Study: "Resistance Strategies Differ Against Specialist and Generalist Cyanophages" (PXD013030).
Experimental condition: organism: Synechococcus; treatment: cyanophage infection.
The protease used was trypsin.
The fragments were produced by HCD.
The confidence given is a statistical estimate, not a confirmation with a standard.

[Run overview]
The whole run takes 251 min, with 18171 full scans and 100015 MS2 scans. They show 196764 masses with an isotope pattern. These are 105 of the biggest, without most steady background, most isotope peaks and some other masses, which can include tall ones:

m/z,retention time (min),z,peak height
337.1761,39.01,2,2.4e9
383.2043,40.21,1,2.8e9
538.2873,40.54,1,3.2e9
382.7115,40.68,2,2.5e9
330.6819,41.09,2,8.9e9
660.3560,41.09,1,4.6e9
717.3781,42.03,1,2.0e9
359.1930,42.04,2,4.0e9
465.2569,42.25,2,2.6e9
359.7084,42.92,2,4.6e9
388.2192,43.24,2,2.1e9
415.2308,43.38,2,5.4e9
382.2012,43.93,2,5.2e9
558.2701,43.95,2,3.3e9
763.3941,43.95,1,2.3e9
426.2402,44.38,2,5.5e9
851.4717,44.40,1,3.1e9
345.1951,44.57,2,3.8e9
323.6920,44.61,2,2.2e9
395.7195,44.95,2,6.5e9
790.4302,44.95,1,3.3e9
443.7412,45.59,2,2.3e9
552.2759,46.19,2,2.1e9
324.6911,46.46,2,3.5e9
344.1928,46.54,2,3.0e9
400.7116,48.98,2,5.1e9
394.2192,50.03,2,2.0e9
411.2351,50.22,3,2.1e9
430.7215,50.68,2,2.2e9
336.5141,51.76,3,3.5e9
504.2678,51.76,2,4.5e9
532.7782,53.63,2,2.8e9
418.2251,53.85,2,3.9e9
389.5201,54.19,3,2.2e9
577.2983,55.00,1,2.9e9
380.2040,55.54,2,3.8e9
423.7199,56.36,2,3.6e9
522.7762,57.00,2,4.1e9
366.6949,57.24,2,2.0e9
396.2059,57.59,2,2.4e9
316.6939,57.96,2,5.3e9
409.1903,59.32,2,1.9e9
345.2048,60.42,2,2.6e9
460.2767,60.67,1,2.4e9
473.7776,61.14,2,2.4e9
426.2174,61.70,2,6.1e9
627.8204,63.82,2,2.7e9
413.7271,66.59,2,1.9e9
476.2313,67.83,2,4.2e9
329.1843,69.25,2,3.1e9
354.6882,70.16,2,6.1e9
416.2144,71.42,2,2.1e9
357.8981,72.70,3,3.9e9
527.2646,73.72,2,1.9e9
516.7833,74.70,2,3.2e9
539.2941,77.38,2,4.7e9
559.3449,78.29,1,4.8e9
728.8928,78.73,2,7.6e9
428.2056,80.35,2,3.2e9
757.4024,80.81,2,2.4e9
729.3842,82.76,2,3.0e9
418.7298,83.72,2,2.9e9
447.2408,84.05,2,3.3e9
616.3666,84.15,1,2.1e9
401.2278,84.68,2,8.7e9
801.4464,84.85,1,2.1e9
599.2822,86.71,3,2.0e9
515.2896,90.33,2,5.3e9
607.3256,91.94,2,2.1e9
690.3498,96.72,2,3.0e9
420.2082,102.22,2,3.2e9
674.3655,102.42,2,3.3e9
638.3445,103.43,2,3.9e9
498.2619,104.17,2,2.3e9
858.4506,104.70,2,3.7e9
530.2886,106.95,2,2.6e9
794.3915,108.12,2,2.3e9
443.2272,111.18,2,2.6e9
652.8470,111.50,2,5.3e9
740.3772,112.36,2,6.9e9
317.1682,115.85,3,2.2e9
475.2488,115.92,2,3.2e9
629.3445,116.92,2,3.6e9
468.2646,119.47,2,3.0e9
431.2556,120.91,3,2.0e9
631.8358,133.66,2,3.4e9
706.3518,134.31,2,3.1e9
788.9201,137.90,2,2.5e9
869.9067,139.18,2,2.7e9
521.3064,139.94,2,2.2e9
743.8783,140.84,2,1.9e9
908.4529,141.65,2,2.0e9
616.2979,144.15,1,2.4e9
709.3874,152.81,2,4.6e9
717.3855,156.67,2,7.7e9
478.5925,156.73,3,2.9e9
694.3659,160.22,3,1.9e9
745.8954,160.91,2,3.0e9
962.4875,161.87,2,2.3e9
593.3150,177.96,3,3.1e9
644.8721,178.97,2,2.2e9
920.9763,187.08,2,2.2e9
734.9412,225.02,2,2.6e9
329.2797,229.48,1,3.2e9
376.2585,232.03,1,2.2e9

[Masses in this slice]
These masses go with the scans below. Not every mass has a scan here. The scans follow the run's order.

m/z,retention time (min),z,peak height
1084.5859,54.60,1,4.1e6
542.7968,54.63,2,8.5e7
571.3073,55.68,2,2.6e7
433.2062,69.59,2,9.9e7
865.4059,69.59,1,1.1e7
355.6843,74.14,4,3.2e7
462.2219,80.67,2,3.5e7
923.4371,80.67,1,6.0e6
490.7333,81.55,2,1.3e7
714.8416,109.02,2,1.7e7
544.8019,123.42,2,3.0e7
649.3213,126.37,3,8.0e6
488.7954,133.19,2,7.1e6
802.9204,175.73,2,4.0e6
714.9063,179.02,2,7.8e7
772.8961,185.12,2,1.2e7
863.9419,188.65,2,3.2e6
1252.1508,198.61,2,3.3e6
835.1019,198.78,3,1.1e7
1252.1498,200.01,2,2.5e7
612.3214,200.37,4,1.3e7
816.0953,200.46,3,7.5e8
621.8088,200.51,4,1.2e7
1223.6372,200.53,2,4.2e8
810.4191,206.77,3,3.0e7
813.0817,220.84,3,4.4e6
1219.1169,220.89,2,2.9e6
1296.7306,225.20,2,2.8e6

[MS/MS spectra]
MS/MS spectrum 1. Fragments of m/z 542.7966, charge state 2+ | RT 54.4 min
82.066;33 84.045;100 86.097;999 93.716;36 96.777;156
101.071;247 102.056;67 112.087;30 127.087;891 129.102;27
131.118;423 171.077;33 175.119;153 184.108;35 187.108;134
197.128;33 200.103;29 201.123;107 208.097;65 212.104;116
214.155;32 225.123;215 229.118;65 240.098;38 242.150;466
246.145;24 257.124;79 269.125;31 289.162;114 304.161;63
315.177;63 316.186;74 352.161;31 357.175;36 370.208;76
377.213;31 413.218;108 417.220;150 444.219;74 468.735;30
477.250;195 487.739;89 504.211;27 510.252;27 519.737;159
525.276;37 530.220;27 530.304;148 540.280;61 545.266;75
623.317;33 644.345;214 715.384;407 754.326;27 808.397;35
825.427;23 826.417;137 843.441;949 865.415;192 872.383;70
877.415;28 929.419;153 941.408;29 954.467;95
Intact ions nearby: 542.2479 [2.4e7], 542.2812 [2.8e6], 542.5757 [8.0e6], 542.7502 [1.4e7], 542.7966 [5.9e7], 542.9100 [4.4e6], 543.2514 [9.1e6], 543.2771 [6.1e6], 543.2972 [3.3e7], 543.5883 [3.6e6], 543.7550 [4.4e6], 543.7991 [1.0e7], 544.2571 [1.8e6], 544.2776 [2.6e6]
Peak labels: 175.119 y1 | 289.162 y2 | 417.220 y3 | 530.304 y4 | 644.345 y5 | 715.384 y6 | 843.441 y7 | 242.150 b2 | 370.208 b3 | 826.417 y7-NH3 | 954.467 y8-NH3 | 225.123 b2-NH3 | 214.155 a2 | 200.103 int QA | 257.124 int QQ | 84.045 imm. Q-NH3 | 86.097 imm. L/I | 101.071 imm. Q | 112.087 imm. R-NH3
Best hit: LQQANLQNR, near certain, 99%

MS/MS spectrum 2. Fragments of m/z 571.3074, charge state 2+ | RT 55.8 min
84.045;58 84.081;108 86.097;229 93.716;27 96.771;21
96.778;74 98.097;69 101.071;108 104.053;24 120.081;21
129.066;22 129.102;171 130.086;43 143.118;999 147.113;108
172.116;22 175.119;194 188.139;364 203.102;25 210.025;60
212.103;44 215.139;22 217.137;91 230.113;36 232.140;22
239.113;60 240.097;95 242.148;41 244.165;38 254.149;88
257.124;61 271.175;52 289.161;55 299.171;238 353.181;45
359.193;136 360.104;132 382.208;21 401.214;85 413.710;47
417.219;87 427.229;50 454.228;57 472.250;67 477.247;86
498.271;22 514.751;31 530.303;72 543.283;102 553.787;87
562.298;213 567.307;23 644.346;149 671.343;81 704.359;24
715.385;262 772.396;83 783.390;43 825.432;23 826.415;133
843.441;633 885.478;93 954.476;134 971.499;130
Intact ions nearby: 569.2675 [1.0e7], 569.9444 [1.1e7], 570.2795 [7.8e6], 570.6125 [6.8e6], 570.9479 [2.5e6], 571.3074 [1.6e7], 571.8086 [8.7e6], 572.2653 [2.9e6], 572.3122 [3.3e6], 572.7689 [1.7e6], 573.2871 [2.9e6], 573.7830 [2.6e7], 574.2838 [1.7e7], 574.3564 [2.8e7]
Compared with scan 1, the neutral mass is about 57.02 Da heavier. The peaks in common include that scan's y1, y2, y3, y4, y5, y6 and y7. Shifted by that mass: that scan's b2 to 299.171, b3 to 427.229.
Peak labels: 175.119 y1 | 289.161 y2 | 417.219 y3 | 530.303 y4 | 644.346 y5 | 715.385 y6 | 843.441 y7 | 971.499 y8 | 299.171 b2 | 427.229 b3 | 498.271 b4 | 826.415 y7-NH3 | 413.710 y7-NH3^2+ | 954.476 y8-NH3 | 143.118 a1 | 271.175 a2 | 562.298 parent-H2O^2+ | 242.148 int LQ | 257.124 int QQ | 84.045 imm. Q-NH3 | 86.097 imm. L/I | 101.071 imm. Q
Best hit: (cam)-LQQANLQNR, very likely, 85%; alternatively other, long shot, 15%

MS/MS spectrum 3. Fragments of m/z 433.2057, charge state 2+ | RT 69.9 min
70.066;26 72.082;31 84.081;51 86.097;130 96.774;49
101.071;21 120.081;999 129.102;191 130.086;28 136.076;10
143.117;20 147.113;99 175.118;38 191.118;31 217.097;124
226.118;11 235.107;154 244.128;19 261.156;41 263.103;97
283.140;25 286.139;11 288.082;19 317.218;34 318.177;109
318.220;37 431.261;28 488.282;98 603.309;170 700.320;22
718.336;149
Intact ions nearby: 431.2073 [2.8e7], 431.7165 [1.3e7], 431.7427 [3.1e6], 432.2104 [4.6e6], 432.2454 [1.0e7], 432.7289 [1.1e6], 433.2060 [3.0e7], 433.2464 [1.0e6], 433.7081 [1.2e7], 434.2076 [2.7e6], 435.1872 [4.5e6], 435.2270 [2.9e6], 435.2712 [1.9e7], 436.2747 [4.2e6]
Peak labels: 147.113 y1 | 261.156 y2 | 318.177 y3 | 431.261 y4 | 488.282 y5 | 603.309 y6 | 718.336 y7 | 263.103 b2 | 129.102 y1-H2O | 130.086 y1-NH3 | 244.128 y2-NH3 | 700.320 y7-H2O | 235.107 a2 | 286.139 int DGL | 288.082 int DDG | 84.081 imm. K-NH3 | 86.097 imm. L/I | 120.081 imm. F
Best hit: FDDGLGNK, near certain, 99%

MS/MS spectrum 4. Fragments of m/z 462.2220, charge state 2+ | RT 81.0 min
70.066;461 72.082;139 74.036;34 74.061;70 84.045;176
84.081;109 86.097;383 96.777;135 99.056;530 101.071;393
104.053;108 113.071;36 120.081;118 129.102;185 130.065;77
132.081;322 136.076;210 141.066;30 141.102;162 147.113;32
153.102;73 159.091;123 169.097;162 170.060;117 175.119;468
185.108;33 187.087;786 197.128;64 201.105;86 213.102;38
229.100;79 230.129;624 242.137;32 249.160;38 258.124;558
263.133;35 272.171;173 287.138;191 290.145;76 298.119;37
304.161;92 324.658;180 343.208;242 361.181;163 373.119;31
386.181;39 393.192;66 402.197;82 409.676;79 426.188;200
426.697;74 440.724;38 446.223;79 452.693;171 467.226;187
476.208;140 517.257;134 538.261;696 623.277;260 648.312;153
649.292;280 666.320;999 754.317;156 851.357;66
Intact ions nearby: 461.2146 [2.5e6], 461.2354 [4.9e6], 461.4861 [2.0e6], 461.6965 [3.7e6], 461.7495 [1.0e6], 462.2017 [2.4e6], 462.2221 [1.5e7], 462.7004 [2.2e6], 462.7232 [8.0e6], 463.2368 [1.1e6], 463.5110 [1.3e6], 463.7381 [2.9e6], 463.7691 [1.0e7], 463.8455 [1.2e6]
Peak labels: 175.119 y1 | 304.161 y2 | 467.226 y3 | 538.261 y4 | 666.320 y5 | 258.124 b2 | 386.181 b3 | 287.138 y2-NH3 | 648.312 y5-H2O | 649.292 y5-NH3 | 324.658 y5-H2O^2+ | 230.129 a2 | 84.045 imm. E-H2O | 101.071 imm. Q | 136.076 imm. Y | 159.091 imm. W
Best hit: AWQAYER, near certain, 99%

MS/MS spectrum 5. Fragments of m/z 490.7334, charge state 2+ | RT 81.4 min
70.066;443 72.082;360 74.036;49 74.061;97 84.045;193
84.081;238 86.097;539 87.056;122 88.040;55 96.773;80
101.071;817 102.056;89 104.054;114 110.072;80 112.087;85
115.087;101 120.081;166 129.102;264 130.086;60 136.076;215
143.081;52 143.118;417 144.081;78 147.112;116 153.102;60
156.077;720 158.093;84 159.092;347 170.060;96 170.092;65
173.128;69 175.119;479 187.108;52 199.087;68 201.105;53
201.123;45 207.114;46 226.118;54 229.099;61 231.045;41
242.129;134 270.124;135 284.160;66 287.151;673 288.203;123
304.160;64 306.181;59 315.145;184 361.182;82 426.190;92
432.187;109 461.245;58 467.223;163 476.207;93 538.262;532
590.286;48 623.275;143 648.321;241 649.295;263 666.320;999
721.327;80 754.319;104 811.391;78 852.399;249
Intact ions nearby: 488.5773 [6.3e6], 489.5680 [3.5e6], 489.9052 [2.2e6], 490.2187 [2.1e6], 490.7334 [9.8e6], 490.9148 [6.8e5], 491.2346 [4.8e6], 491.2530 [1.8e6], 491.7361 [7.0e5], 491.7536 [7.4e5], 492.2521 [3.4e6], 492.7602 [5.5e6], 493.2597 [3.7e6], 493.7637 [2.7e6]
Relative to scan 4, this peptide measures about 57.02 Da heavier. Recurring here: that scan's y1, y2, y3, y4 and y5. Moved by the same mass: scan 4's b2 to 315.145.
Peak labels: 175.119 y1 | 304.160 y2 | 467.223 y3 | 538.262 y4 | 666.320 y5 | 852.399 y6 | 315.145 b2 | 158.093 y1-NH3 | 649.295 y5-NH3 | 101.071 a1 | 287.151 a2 | 84.045 imm. E-H2O | 102.056 imm. E | 112.087 imm. R-NH3 | 136.076 imm. Y | 159.092 imm. W
Best hit: (cam)-AWQAYER, very likely, 85%; alternatively other, long shot, 15%

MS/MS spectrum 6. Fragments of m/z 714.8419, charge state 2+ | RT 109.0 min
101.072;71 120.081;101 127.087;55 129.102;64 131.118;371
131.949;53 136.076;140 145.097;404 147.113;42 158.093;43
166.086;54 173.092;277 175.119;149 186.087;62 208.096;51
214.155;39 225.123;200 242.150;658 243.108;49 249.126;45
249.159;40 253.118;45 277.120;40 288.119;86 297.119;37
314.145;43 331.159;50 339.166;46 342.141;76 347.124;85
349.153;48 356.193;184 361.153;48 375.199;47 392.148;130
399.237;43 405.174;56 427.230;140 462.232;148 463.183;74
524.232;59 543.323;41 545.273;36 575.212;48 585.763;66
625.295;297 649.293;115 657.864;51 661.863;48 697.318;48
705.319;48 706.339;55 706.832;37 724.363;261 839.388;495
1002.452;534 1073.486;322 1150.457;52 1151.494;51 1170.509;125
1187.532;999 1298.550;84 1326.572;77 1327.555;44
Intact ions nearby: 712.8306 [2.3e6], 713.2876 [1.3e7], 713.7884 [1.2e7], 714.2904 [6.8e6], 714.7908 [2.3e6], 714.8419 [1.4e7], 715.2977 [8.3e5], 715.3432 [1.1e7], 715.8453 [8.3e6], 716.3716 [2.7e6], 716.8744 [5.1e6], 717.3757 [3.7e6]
Peak labels: 175.119 y1 | 375.199 y3 | 462.232 y4 | 625.295 y5 | 724.363 y6 | 839.388 y7 | 1002.452 y8 | 1073.486 y9 | 1187.532 y10 | 242.150 b2 | 356.193 b3 | 427.230 b4 | 705.319 b6 | 158.093 y1-NH3 | 1170.509 y10-NH3 | 649.293 y11-H2O^2+ | 225.123 b2-NH3 | 339.166 b3-NH3 | 214.155 a2 | 399.237 a4 | 186.087 int NA | 243.108 int QN | 288.119 int SAE | 314.145 int QNA | 349.153 int NAY | 101.072 imm. Q | 136.076 imm. Y
Best hit: LQNAYDVYSAER, near certain, 99%

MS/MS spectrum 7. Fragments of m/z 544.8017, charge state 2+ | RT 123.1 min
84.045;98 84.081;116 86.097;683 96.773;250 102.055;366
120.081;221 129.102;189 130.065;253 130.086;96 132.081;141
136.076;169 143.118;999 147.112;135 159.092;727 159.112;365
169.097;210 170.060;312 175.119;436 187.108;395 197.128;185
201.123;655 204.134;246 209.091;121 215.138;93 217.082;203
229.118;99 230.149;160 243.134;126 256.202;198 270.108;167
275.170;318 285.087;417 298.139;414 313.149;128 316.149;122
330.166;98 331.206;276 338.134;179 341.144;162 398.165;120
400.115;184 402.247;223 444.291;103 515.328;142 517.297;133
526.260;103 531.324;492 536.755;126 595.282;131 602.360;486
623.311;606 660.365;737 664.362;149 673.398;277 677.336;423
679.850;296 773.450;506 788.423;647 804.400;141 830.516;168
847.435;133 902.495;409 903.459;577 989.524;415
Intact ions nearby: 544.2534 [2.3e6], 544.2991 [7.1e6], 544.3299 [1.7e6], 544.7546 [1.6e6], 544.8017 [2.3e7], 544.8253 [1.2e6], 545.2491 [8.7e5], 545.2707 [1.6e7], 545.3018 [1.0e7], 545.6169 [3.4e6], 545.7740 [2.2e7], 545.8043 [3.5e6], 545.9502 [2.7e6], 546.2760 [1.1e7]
Peak labels: 175.119 y1 | 331.206 y3 | 444.291 y4 | 531.324 y5 | 660.365 y6 | 773.450 y7 | 902.495 y8 | 989.524 y9 | 187.108 b2 | 316.149 b3 | 169.097 b2-H2O | 298.139 b3-H2O | 159.112 a2 | 330.166 int SEL | 84.045 imm. E-H2O | 86.097 imm. L/I | 102.055 imm. E
Best hit: VSELESLGVR, near certain, 99%
Likely co-fragmented peptide: WDDASINIR [z=2] - 402.247 y3 | 515.328 y4 | 602.360 y5 | 673.398 y6 | 788.423 y7

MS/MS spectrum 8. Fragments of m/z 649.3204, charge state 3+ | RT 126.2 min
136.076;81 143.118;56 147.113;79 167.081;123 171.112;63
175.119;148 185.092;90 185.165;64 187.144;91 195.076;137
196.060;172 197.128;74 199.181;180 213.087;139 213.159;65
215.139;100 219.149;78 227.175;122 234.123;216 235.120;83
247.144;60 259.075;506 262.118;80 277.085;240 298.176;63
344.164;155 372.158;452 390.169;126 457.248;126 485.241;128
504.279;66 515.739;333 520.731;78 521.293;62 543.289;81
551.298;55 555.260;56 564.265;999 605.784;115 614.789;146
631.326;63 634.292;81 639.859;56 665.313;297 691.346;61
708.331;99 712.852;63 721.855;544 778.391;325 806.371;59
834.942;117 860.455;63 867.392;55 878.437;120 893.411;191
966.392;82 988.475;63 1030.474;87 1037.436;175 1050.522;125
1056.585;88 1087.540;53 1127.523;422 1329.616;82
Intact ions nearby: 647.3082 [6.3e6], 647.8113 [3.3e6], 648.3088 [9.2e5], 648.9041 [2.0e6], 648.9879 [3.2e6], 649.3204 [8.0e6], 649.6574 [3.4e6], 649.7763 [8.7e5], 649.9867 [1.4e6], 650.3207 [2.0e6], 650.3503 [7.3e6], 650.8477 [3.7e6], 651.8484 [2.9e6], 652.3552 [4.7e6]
Peak labels: 175.119 y1 | 778.391 y6 | 893.411 y7 | 1030.474 y8 | 515.739 y8^2+ | 1127.523 y9 | 564.265 y9^2+ | 614.789 y10^2+ | 1329.616 y11 | 665.313 y11^2+ | 721.855 y12^2+ | 834.942 y14^2+ | 277.085 b2 | 390.169 b3 | 555.260 y9-H2O^2+ | 605.784 y10-H2O^2+ | 213.087 b2-CH4SO | 259.075 b2-H2O | 372.158 b3-H2O | 485.241 b4-H2O | 187.144 int IT-CO | 197.128 int IT-H2O | 199.181 int LI-CO | 215.139 int IT | 227.175 int LI | 235.120 int PH
Best hit: EM(ox)LIITTPHDQEAFQR with an M+1 precursor, near certain, 99%

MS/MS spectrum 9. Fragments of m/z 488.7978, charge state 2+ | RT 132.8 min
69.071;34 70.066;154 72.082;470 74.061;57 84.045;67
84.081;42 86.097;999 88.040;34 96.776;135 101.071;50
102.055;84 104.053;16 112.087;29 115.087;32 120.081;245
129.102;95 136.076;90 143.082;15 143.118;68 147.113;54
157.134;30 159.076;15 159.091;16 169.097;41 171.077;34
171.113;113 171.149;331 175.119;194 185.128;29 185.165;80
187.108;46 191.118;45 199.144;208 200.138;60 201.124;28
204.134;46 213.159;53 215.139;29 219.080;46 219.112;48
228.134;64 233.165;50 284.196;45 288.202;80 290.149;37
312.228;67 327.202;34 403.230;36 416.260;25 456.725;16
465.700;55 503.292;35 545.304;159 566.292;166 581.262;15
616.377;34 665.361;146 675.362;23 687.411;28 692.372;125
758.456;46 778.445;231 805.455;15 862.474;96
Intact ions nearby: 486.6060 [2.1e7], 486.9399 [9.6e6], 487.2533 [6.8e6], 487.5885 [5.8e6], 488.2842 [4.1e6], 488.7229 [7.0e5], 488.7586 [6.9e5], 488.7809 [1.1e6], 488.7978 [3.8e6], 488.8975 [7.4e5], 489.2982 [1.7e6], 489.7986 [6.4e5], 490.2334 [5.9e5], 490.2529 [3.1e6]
Peak labels: 175.119 y1 | 290.149 y2 | 403.230 y3 | 566.292 y4 | 665.361 y5 | 778.445 y6 | 199.144 b2 | 312.228 b3 | 171.149 a2 | 185.165 int VL-CO | 213.159 int VL | 72.082 imm. V | 86.097 imm. L/I | 88.040 imm. D | 112.087 imm. R-NH3 | 136.076 imm. Y
Best hit: VVLVYIDR, very likely, 90%

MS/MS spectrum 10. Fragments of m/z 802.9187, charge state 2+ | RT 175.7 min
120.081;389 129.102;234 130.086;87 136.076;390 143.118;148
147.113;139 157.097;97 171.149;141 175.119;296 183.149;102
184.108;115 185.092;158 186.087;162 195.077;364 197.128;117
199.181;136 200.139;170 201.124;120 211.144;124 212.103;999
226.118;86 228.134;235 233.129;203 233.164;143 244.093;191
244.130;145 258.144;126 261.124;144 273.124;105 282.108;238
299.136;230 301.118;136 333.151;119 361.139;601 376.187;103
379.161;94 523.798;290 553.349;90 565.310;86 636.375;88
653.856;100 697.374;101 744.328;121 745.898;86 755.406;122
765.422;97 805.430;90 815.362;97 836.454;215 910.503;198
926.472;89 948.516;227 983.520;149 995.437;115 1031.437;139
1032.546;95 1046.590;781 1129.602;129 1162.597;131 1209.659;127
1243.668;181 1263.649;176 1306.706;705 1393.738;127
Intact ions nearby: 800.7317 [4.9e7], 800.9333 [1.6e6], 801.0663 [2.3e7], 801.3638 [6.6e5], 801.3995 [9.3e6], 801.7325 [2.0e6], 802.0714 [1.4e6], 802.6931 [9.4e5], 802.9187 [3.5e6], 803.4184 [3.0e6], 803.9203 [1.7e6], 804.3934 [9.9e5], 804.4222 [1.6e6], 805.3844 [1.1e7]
Peak labels: 147.113 y1 | 636.375 y5 | 765.422 y6 | 836.454 y7 | 1046.590 y9 | 523.798 y9^2+ | 1209.659 y10 | 1306.706 y11 | 653.856 y11^2+ | 1393.738 y12 | 697.374 y12^2+ | 745.898 y13^2+ | 212.103 b2 | 299.136 b3 | 129.102 y1-H2O | 130.086 y1-NH3 | 258.144 y2-NH3 | 195.077 b2-NH3 | 282.108 b3-NH3 | 379.161 b4-NH3 | 184.108 a2 | 157.097 int PS-CO | 183.149 int PI-CO | 185.092 int PS | 211.144 int PI | 233.129 int PY-CO | 261.124 int PY | 120.081 imm. F | 136.076 imm. Y
Best hit: NPSPYPIAETFLQK, near certain, 99%

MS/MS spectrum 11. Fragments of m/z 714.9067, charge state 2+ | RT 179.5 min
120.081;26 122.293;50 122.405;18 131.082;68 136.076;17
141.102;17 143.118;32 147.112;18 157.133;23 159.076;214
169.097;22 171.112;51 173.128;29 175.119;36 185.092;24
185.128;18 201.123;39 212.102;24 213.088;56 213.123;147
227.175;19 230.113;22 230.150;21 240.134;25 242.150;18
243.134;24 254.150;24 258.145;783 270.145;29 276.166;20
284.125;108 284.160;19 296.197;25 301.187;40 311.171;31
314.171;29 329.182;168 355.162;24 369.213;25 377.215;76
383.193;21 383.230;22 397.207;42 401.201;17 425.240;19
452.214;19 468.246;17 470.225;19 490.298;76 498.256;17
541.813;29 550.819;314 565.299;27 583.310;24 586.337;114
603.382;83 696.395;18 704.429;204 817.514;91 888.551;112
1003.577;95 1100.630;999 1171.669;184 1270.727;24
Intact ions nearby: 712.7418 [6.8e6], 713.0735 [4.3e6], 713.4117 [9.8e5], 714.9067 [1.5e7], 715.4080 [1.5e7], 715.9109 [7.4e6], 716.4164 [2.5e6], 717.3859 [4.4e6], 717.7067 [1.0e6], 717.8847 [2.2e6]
Peak labels: 175.119 y1 | 276.166 y2 | 377.215 y3 | 490.298 y4 | 603.382 y5 | 704.429 y6 | 817.514 y7 | 888.551 y8 | 1003.577 y9 | 1100.630 y10 | 550.819 y10^2+ | 1171.669 y11 | 586.337 y11^2+ | 1270.727 y12 | 159.076 b2 | 258.145 b3 | 329.182 b4 | 541.813 y10-H2O^2+ | 240.134 b3-H2O | 311.171 b4-H2O | 131.082 a2 | 230.150 a3 | 301.187 a4 | 141.102 int AP-CO | 143.118 int AV-CO | 157.133 int AL-CO | 169.097 int AP | 171.112 int AV | 185.092 int PD-CO | 185.128 int AL | 213.088 int PD | 227.175 int LL | 242.150 int AVA | 284.125 int APD | 355.162 int APDA | 383.193 int VAPD | 397.207 int PDAL | 401.201 int DALT | 498.256 int PDALT
Best hit: SAVAPDALTLLTTR, near certain, 99%

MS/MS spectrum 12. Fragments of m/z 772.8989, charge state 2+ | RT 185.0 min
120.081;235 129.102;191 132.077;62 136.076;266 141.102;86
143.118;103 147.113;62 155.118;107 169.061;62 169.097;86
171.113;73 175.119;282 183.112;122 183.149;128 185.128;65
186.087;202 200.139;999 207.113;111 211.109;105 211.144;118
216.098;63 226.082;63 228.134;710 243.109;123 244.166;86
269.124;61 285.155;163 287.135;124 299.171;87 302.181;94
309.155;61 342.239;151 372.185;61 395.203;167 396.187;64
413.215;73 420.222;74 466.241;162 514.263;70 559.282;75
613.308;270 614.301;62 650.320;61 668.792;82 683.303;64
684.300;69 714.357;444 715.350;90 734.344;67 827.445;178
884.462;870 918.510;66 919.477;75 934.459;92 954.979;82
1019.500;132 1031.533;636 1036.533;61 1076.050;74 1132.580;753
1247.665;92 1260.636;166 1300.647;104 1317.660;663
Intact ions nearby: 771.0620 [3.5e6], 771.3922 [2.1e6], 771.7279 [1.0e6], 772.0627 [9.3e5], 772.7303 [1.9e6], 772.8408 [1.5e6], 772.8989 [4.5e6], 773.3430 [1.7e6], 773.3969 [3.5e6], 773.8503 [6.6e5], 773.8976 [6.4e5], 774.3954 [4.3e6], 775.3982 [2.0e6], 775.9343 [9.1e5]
Peak labels: 175.119 y1 | 395.203 y3 | 466.241 y4 | 613.308 y5 | 714.357 y6 | 827.445 y7 | 884.462 y8 | 1031.533 y9 | 1132.580 y10 | 1260.636 y11 | 1317.660 y12 | 228.134 b2 | 285.155 b3 | 413.215 b4 | 514.263 b5 | 211.109 b2-NH3 | 396.187 b4-NH3 | 200.139 a2 | 143.118 int LG-CO | 171.113 int LG | 186.087 int GQ | 269.124 int GQT-H2O | 287.135 int GQT | 299.171 int LGQ | 120.081 imm. F | 136.076 imm. Y
Best hit: NLGQTFGLTFAGYR, near certain, 99%

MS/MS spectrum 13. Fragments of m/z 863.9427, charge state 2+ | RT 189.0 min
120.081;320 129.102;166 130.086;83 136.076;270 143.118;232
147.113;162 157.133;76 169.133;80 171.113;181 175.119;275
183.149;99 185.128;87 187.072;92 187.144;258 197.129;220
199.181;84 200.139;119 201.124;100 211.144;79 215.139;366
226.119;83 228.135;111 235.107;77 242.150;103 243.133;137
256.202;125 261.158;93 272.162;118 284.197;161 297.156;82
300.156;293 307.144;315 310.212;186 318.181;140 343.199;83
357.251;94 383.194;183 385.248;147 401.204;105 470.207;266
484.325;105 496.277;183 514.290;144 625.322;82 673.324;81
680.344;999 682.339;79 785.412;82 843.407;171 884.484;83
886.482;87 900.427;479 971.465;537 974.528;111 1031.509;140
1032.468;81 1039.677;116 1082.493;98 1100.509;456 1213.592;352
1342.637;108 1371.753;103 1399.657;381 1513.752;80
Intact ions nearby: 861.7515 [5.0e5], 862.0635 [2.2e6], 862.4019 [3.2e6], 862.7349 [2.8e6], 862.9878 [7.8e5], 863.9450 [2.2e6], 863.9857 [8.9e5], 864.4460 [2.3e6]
Peak labels: 147.113 y1 | 307.144 y2 | 470.207 y3 | 680.344 y5 | 843.407 y6 | 900.427 y7 | 971.465 y8 | 1100.509 y9 | 1213.592 y10 | 1342.637 y11 | 1399.657 y12 | 215.139 b2 | 385.248 b4 | 514.290 b5 | 129.102 y1-H2O | 130.086 y1-NH3 | 1082.493 y9-H2O | 197.129 b2-H2O | 310.212 b3-H2O | 496.277 b5-H2O | 187.144 a2 | 357.251 a4 | 143.118 int IG-CO | 171.113 int IG | 183.149 int PL-CO | 187.072 int GE | 211.144 int PL | 243.133 int EL | 272.162 int TIG | 300.156 int IGE | 401.204 int TIGE | 136.076 imm. Y
Best hit: LTIGELEAGYPLYC(cam)K, near certain, 99%

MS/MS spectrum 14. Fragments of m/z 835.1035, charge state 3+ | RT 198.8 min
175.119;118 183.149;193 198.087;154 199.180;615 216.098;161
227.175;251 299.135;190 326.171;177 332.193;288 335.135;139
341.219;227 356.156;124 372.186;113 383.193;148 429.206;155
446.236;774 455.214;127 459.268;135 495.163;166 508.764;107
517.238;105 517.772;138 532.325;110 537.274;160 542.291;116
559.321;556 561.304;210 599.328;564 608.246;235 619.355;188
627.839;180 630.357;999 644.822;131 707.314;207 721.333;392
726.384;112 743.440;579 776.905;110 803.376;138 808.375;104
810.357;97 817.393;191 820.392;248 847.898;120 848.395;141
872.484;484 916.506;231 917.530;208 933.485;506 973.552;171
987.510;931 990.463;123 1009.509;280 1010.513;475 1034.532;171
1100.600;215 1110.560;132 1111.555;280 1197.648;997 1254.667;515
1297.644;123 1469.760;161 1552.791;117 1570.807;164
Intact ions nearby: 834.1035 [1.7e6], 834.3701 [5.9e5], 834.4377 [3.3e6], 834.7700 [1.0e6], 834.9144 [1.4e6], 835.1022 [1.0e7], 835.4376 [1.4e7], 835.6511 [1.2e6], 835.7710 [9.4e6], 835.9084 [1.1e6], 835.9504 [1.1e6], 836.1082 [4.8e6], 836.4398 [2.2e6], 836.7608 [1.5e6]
Peak labels: no ion series assigned
Best hit: unassigned

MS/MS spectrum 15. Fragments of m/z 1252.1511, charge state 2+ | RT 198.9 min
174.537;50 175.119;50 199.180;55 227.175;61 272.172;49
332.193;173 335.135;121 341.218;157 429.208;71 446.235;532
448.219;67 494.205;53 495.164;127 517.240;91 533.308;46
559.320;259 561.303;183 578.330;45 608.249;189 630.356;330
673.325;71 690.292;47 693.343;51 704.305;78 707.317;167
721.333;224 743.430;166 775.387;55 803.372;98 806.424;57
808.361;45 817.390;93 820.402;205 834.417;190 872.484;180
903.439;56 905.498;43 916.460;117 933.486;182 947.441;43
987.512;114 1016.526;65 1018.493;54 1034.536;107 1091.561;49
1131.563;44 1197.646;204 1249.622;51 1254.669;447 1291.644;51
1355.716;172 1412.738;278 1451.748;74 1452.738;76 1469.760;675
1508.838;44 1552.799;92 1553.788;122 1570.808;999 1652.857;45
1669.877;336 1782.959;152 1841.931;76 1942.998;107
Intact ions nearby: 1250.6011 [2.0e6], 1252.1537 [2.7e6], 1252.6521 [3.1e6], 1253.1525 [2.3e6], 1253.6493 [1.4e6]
Peak labels: no ion series assigned
Best hit: unknown

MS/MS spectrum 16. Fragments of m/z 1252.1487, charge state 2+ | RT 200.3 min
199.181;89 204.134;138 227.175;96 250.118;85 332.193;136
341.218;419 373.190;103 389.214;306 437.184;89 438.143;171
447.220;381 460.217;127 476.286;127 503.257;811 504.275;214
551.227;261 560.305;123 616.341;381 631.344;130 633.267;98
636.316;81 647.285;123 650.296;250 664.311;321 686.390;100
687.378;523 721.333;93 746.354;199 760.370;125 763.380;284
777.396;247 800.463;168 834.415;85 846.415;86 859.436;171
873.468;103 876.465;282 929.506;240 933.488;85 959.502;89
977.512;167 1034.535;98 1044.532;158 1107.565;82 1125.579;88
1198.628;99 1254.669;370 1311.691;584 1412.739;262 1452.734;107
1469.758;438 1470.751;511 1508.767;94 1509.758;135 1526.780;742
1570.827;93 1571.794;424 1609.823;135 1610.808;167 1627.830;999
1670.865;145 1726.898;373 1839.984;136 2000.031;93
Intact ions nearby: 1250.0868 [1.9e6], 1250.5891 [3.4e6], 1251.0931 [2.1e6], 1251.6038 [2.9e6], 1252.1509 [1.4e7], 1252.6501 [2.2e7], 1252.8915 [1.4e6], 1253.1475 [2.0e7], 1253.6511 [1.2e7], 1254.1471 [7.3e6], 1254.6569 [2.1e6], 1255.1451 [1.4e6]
Peak labels: no ion series assigned
Best hit: no confident match

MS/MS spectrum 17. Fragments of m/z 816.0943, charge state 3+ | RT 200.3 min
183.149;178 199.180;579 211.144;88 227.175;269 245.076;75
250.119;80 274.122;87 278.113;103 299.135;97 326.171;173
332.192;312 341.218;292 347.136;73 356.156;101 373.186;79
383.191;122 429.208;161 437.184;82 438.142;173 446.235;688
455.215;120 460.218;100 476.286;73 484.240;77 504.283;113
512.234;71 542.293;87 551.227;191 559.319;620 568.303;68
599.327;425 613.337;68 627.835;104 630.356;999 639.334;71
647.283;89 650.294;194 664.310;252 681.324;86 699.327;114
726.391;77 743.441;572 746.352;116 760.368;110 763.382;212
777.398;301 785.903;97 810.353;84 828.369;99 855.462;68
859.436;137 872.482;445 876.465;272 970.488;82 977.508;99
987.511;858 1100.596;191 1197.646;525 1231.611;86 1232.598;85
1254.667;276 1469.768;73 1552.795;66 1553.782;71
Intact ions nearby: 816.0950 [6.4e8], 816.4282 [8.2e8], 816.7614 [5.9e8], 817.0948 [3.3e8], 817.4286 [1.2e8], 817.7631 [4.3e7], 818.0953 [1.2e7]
Peak labels: 332.192 y3 | 446.235 y4 | 559.319 y5 | 630.356 y6 | 743.441 y7 | 872.482 y8 | 987.511 y9 | 1100.596 y10 | 1197.646 y11 | 599.327 y11^2+ | 1254.667 y12 | 627.835 y12^2+ | 1469.768 y15 | 785.903 y16^2+ | 227.175 b2 | 341.218 b3 | 504.283 b4 | 664.310 b5 | 777.398 b6 | 876.465 b7 | 977.508 b8 | 429.208 y4-NH3 | 542.293 y5-NH3 | 855.462 y8-NH3 | 970.488 y9-NH3 | 1552.795 y16-H2O | 1553.782 y16-NH3 | 647.283 b5-NH3 | 760.368 b6-NH3 | 859.436 b7-NH3 | 1231.611 b12-H2O | 1232.598 b12-NH3 | 199.180 a2 | 476.286 a4 | 183.149 int PL-CO | 211.144 int PL | 245.076 int DE | 250.119 int NY-CO | 274.122 int C(cam)L | 278.113 int NY | 326.171 int PLD | 383.191 int GPLD | 437.184 int YC(cam)L | 438.142 int NYC(cam) | 455.215 int PLDE | 551.227 int INYC(cam) | 639.334 int PLDELA
Best hit: LINYC(cam)LVTGGTGPLDELAINGQK, near certain, 99%

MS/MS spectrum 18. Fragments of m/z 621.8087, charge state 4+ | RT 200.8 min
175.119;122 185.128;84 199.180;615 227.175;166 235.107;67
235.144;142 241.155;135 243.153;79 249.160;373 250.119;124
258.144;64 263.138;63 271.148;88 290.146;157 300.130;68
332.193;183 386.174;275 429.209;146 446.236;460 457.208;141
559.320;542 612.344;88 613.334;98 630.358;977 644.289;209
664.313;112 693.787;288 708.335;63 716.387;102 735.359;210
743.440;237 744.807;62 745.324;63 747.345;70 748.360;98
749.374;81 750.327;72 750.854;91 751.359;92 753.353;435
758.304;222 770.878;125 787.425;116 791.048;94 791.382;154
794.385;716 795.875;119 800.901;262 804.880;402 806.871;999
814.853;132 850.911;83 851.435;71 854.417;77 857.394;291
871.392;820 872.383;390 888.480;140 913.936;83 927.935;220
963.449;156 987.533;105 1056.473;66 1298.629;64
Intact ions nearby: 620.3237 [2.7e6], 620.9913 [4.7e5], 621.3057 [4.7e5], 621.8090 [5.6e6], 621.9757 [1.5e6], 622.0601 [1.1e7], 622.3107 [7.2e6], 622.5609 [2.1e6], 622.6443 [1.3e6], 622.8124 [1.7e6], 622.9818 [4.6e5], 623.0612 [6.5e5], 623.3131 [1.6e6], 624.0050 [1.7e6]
Peak labels: 332.193 y3 | 446.236 y4 | 559.320 y5 | 630.358 y6 | 743.440 y7 | 804.880 y16^2+ | 854.417 y17^2+ | 227.175 b2 | 664.313 b5 | 258.144 y2-NH3 | 429.209 y4-NH3 | 613.334 y6-NH3 | 795.875 y16-H2O^2+ | 199.180 a2 | 300.130 int NGQ
Best hit: LINYC(cam)LVTGGTGPLDELAINGQK plus a calcium ion in place of two protons (+37.947 Da), site not determined, toss-up, 40%; alternatively other, toss-up, 60%

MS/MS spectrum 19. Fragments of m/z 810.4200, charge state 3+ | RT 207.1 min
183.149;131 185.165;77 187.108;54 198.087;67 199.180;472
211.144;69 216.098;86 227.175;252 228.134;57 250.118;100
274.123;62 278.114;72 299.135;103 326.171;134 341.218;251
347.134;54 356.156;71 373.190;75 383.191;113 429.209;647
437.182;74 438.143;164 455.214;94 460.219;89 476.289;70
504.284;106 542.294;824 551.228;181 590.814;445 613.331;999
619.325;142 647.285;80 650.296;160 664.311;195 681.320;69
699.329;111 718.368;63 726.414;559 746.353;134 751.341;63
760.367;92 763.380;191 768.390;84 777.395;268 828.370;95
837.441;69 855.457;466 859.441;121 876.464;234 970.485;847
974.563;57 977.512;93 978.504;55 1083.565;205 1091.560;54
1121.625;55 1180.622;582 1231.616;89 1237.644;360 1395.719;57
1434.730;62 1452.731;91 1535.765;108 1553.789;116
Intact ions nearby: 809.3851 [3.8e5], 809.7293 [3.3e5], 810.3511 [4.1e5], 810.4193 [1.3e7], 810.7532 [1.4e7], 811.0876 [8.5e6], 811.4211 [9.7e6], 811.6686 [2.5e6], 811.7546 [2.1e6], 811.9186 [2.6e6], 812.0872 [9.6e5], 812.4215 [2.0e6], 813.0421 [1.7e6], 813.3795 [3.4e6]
Compared with scan 17, this peptide measures about 17.02 Da lighter. Recurring here: that scan's b2, b3, b4, b5, b6, b7 and b8. Moved by the same mass: scan 17's y4 to 429.209, y5 to 542.294, y6 to 613.331, y7 to 726.414, y8 to 855.457.
Peak labels: 429.209 y4 | 542.294 y5 | 613.331 y6 | 726.414 y7 | 855.457 y8 | 970.485 y9 | 1083.565 y10 | 1180.622 y11 | 590.814 y11^2+ | 1237.644 y12 | 619.325 y12^2+ | 1395.719 y14 | 1452.731 y15 | 1553.789 y16 | 227.175 b2 | 341.218 b3 | 504.284 b4 | 664.311 b5 | 777.395 b6 | 876.464 b7 | 977.512 b8 | 1091.560 b10 | 837.441 y8-H2O | 1434.730 y15-H2O | 1535.765 y16-H2O | 768.390 y16-H2O^2+ | 647.285 b5-NH3 | 760.367 b6-NH3 | 859.441 b7-NH3 | 1231.616 b12-H2O | 199.180 a2 | 476.289 a4 | 183.149 int PL-CO | 198.087 int TGG-H2O | 211.144 int PL | 216.098 int TGG | 228.134 int IN | 250.118 int NY-CO | 274.123 int C(cam)L | 278.114 int NY | 326.171 int PLD | 373.190 int C(cam)LV | 383.191 int GPLD | 437.182 int YC(cam)L | 438.143 int NYC(cam) | 455.214 int PLDE | 551.228 int INYC(cam)
Best hit: LINYC(cam)LVTGGTGPLDELAIN(-nh3)GQK, toss-up, 60%; alternatively LINYC(cam)LVTGGTGPLDELAINGQ(-nh3)K, long shot, 10%; alternatively other, long shot, 30%

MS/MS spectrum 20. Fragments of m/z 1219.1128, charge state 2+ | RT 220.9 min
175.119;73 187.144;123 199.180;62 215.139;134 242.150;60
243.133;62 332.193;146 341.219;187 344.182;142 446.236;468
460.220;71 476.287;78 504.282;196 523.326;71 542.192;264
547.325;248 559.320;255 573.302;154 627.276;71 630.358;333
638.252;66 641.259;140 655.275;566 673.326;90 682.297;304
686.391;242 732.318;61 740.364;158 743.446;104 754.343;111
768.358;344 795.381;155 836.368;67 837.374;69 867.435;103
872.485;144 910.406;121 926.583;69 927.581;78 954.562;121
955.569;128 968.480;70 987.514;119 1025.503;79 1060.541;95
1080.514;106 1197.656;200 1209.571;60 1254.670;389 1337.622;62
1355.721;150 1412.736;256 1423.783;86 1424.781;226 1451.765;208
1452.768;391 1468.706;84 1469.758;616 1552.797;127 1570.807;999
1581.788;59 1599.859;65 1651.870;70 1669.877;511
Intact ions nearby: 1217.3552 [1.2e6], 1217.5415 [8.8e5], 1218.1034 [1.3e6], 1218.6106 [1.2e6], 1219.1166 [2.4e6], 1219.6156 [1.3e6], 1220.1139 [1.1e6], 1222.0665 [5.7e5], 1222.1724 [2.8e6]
Against scan 17, this peptide measures about 9.05 Da lighter. The peaks in common include that scan's y5, y6, y7, y8, y9, y11, y12 and y15. Moved by the same mass: that scan's b5 to 655.275, b6 to 768.358, b8 to 968.480.
Peak labels: 332.193 y3 | 446.236 y4 | 559.320 y5 | 630.358 y6 | 743.446 y7 | 872.485 y8 | 987.514 y9 | 1197.656 y11 | 1254.670 y12 | 1355.721 y13 | 1412.736 y14 | 1469.758 y15 | 1570.807 y16 | 1669.877 y17 | 341.219 b3 | 504.282 b4 | 655.275 b5 | 768.358 b6 | 867.435 b7 | 968.480 b8 | 1025.503 b9 | 1337.622 b13 | 1451.765 y15-H2O | 1552.797 y16-H2O | 1651.870 y17-H2O | 638.252 b5-NH3 | 199.180 a2 | 476.287 a4 | 740.364 a6 | 215.139 int EL-CO | 243.133 int EL | 542.192 int INYC(triox)
Best hit: LINYC(triox)LVTGGTGPLDELAINGQK, very likely, 90%

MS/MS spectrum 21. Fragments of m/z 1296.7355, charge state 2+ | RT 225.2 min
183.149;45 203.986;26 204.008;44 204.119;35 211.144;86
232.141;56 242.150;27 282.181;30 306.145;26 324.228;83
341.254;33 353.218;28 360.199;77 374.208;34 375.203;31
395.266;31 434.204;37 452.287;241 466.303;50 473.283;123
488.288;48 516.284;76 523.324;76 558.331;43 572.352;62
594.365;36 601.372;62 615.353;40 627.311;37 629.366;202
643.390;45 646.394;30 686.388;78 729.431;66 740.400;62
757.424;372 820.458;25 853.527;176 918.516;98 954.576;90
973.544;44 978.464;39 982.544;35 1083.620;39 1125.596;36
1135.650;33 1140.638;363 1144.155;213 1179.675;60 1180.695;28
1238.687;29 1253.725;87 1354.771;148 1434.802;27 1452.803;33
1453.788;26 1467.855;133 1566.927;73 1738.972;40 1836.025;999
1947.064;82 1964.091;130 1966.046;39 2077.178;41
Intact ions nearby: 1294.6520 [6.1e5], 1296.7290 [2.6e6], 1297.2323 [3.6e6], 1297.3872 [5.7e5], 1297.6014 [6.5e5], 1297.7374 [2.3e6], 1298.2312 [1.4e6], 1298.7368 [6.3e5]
Peak labels: 232.141 y2 | 360.199 y3 | 473.283 y4 | 572.352 y5 | 643.390 y6 | 853.527 y8 | 954.576 y9 | 1083.620 y10 | 1140.638 y11 | 1253.725 y12 | 1354.771 y13 | 1467.855 y14 | 1566.927 y15 | 1738.972 y17 | 1836.025 y18 | 918.516 y18^2+ | 1964.091 y19 | 982.544 y19^2+ | 2077.178 y20 | 1144.155 y22^2+ | 1179.675 y23^2+ | 306.145 b3 | 516.284 b5 | 629.366 b6 | 757.424 b7 | 1125.596 b11 | 1238.687 b12 | 1452.803 b14 | 1947.064 y19-NH3 | 973.544 y19-H2O^2+ | 1135.650 y22-NH3^2+ | 740.400 b7-NH3 | 1434.802 b14-H2O | 488.288 a5 | 601.372 a6 | 729.431 a7 | 183.149 int PL-CO | 211.144 int PL | 242.150 int LQ | 282.181 int APL | 324.228 int PLL | 353.218 int AAPL | 395.266 int APLL | 452.287 int PLLQ
Best hit: YAAPLLQPGDVLTIGETPLAVIQGR, very likely, 90%

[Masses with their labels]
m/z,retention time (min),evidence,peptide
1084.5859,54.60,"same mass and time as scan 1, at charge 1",LQQANLQNR
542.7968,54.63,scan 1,LQQANLQNR
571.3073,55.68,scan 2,(cam)-LQQANLQNR
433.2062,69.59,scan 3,FDDGLGNK
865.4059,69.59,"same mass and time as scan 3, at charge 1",FDDGLGNK
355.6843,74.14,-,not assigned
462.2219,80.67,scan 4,AWQAYER
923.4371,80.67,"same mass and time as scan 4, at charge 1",AWQAYER
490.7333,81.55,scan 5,(cam)-AWQAYER
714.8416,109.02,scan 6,LQNAYDVYSAER
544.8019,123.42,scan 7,VSELESLGVR
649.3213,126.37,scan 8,EM(ox)LIITTPHDQEAFQR with an M+1 precursor
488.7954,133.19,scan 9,VVLVYIDR
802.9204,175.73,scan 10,NPSPYPIAETFLQK
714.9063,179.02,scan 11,SAVAPDALTLLTTR
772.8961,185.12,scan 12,NLGQTFGLTFAGYR
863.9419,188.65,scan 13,LTIGELEAGYPLYC(cam)K
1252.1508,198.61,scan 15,not assigned
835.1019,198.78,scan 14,not assigned
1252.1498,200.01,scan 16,not assigned
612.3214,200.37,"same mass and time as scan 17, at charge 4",LINYC(cam)LVTGGTGPLDELAINGQK
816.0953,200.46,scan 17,LINYC(cam)LVTGGTGPLDELAINGQK
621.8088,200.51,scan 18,"LINYC(cam)LVTGGTGPLDELAINGQK, carrying a calcium ion in place of two protons (+37.947 Da) at an undetermined site (only a guess)"
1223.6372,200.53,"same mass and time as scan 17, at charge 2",LINYC(cam)LVTGGTGPLDELAINGQK
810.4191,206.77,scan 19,LINYC(cam)LVTGGTGPLDELAIN(-nh3)GQK (uncertain)
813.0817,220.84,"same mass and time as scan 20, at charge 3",LINYC(triox)LVTGGTGPLDELAINGQK
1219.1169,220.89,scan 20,LINYC(triox)LVTGGTGPLDELAINGQK
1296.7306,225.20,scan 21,YAAPLLQPGDVLTIGETPLAVIQGR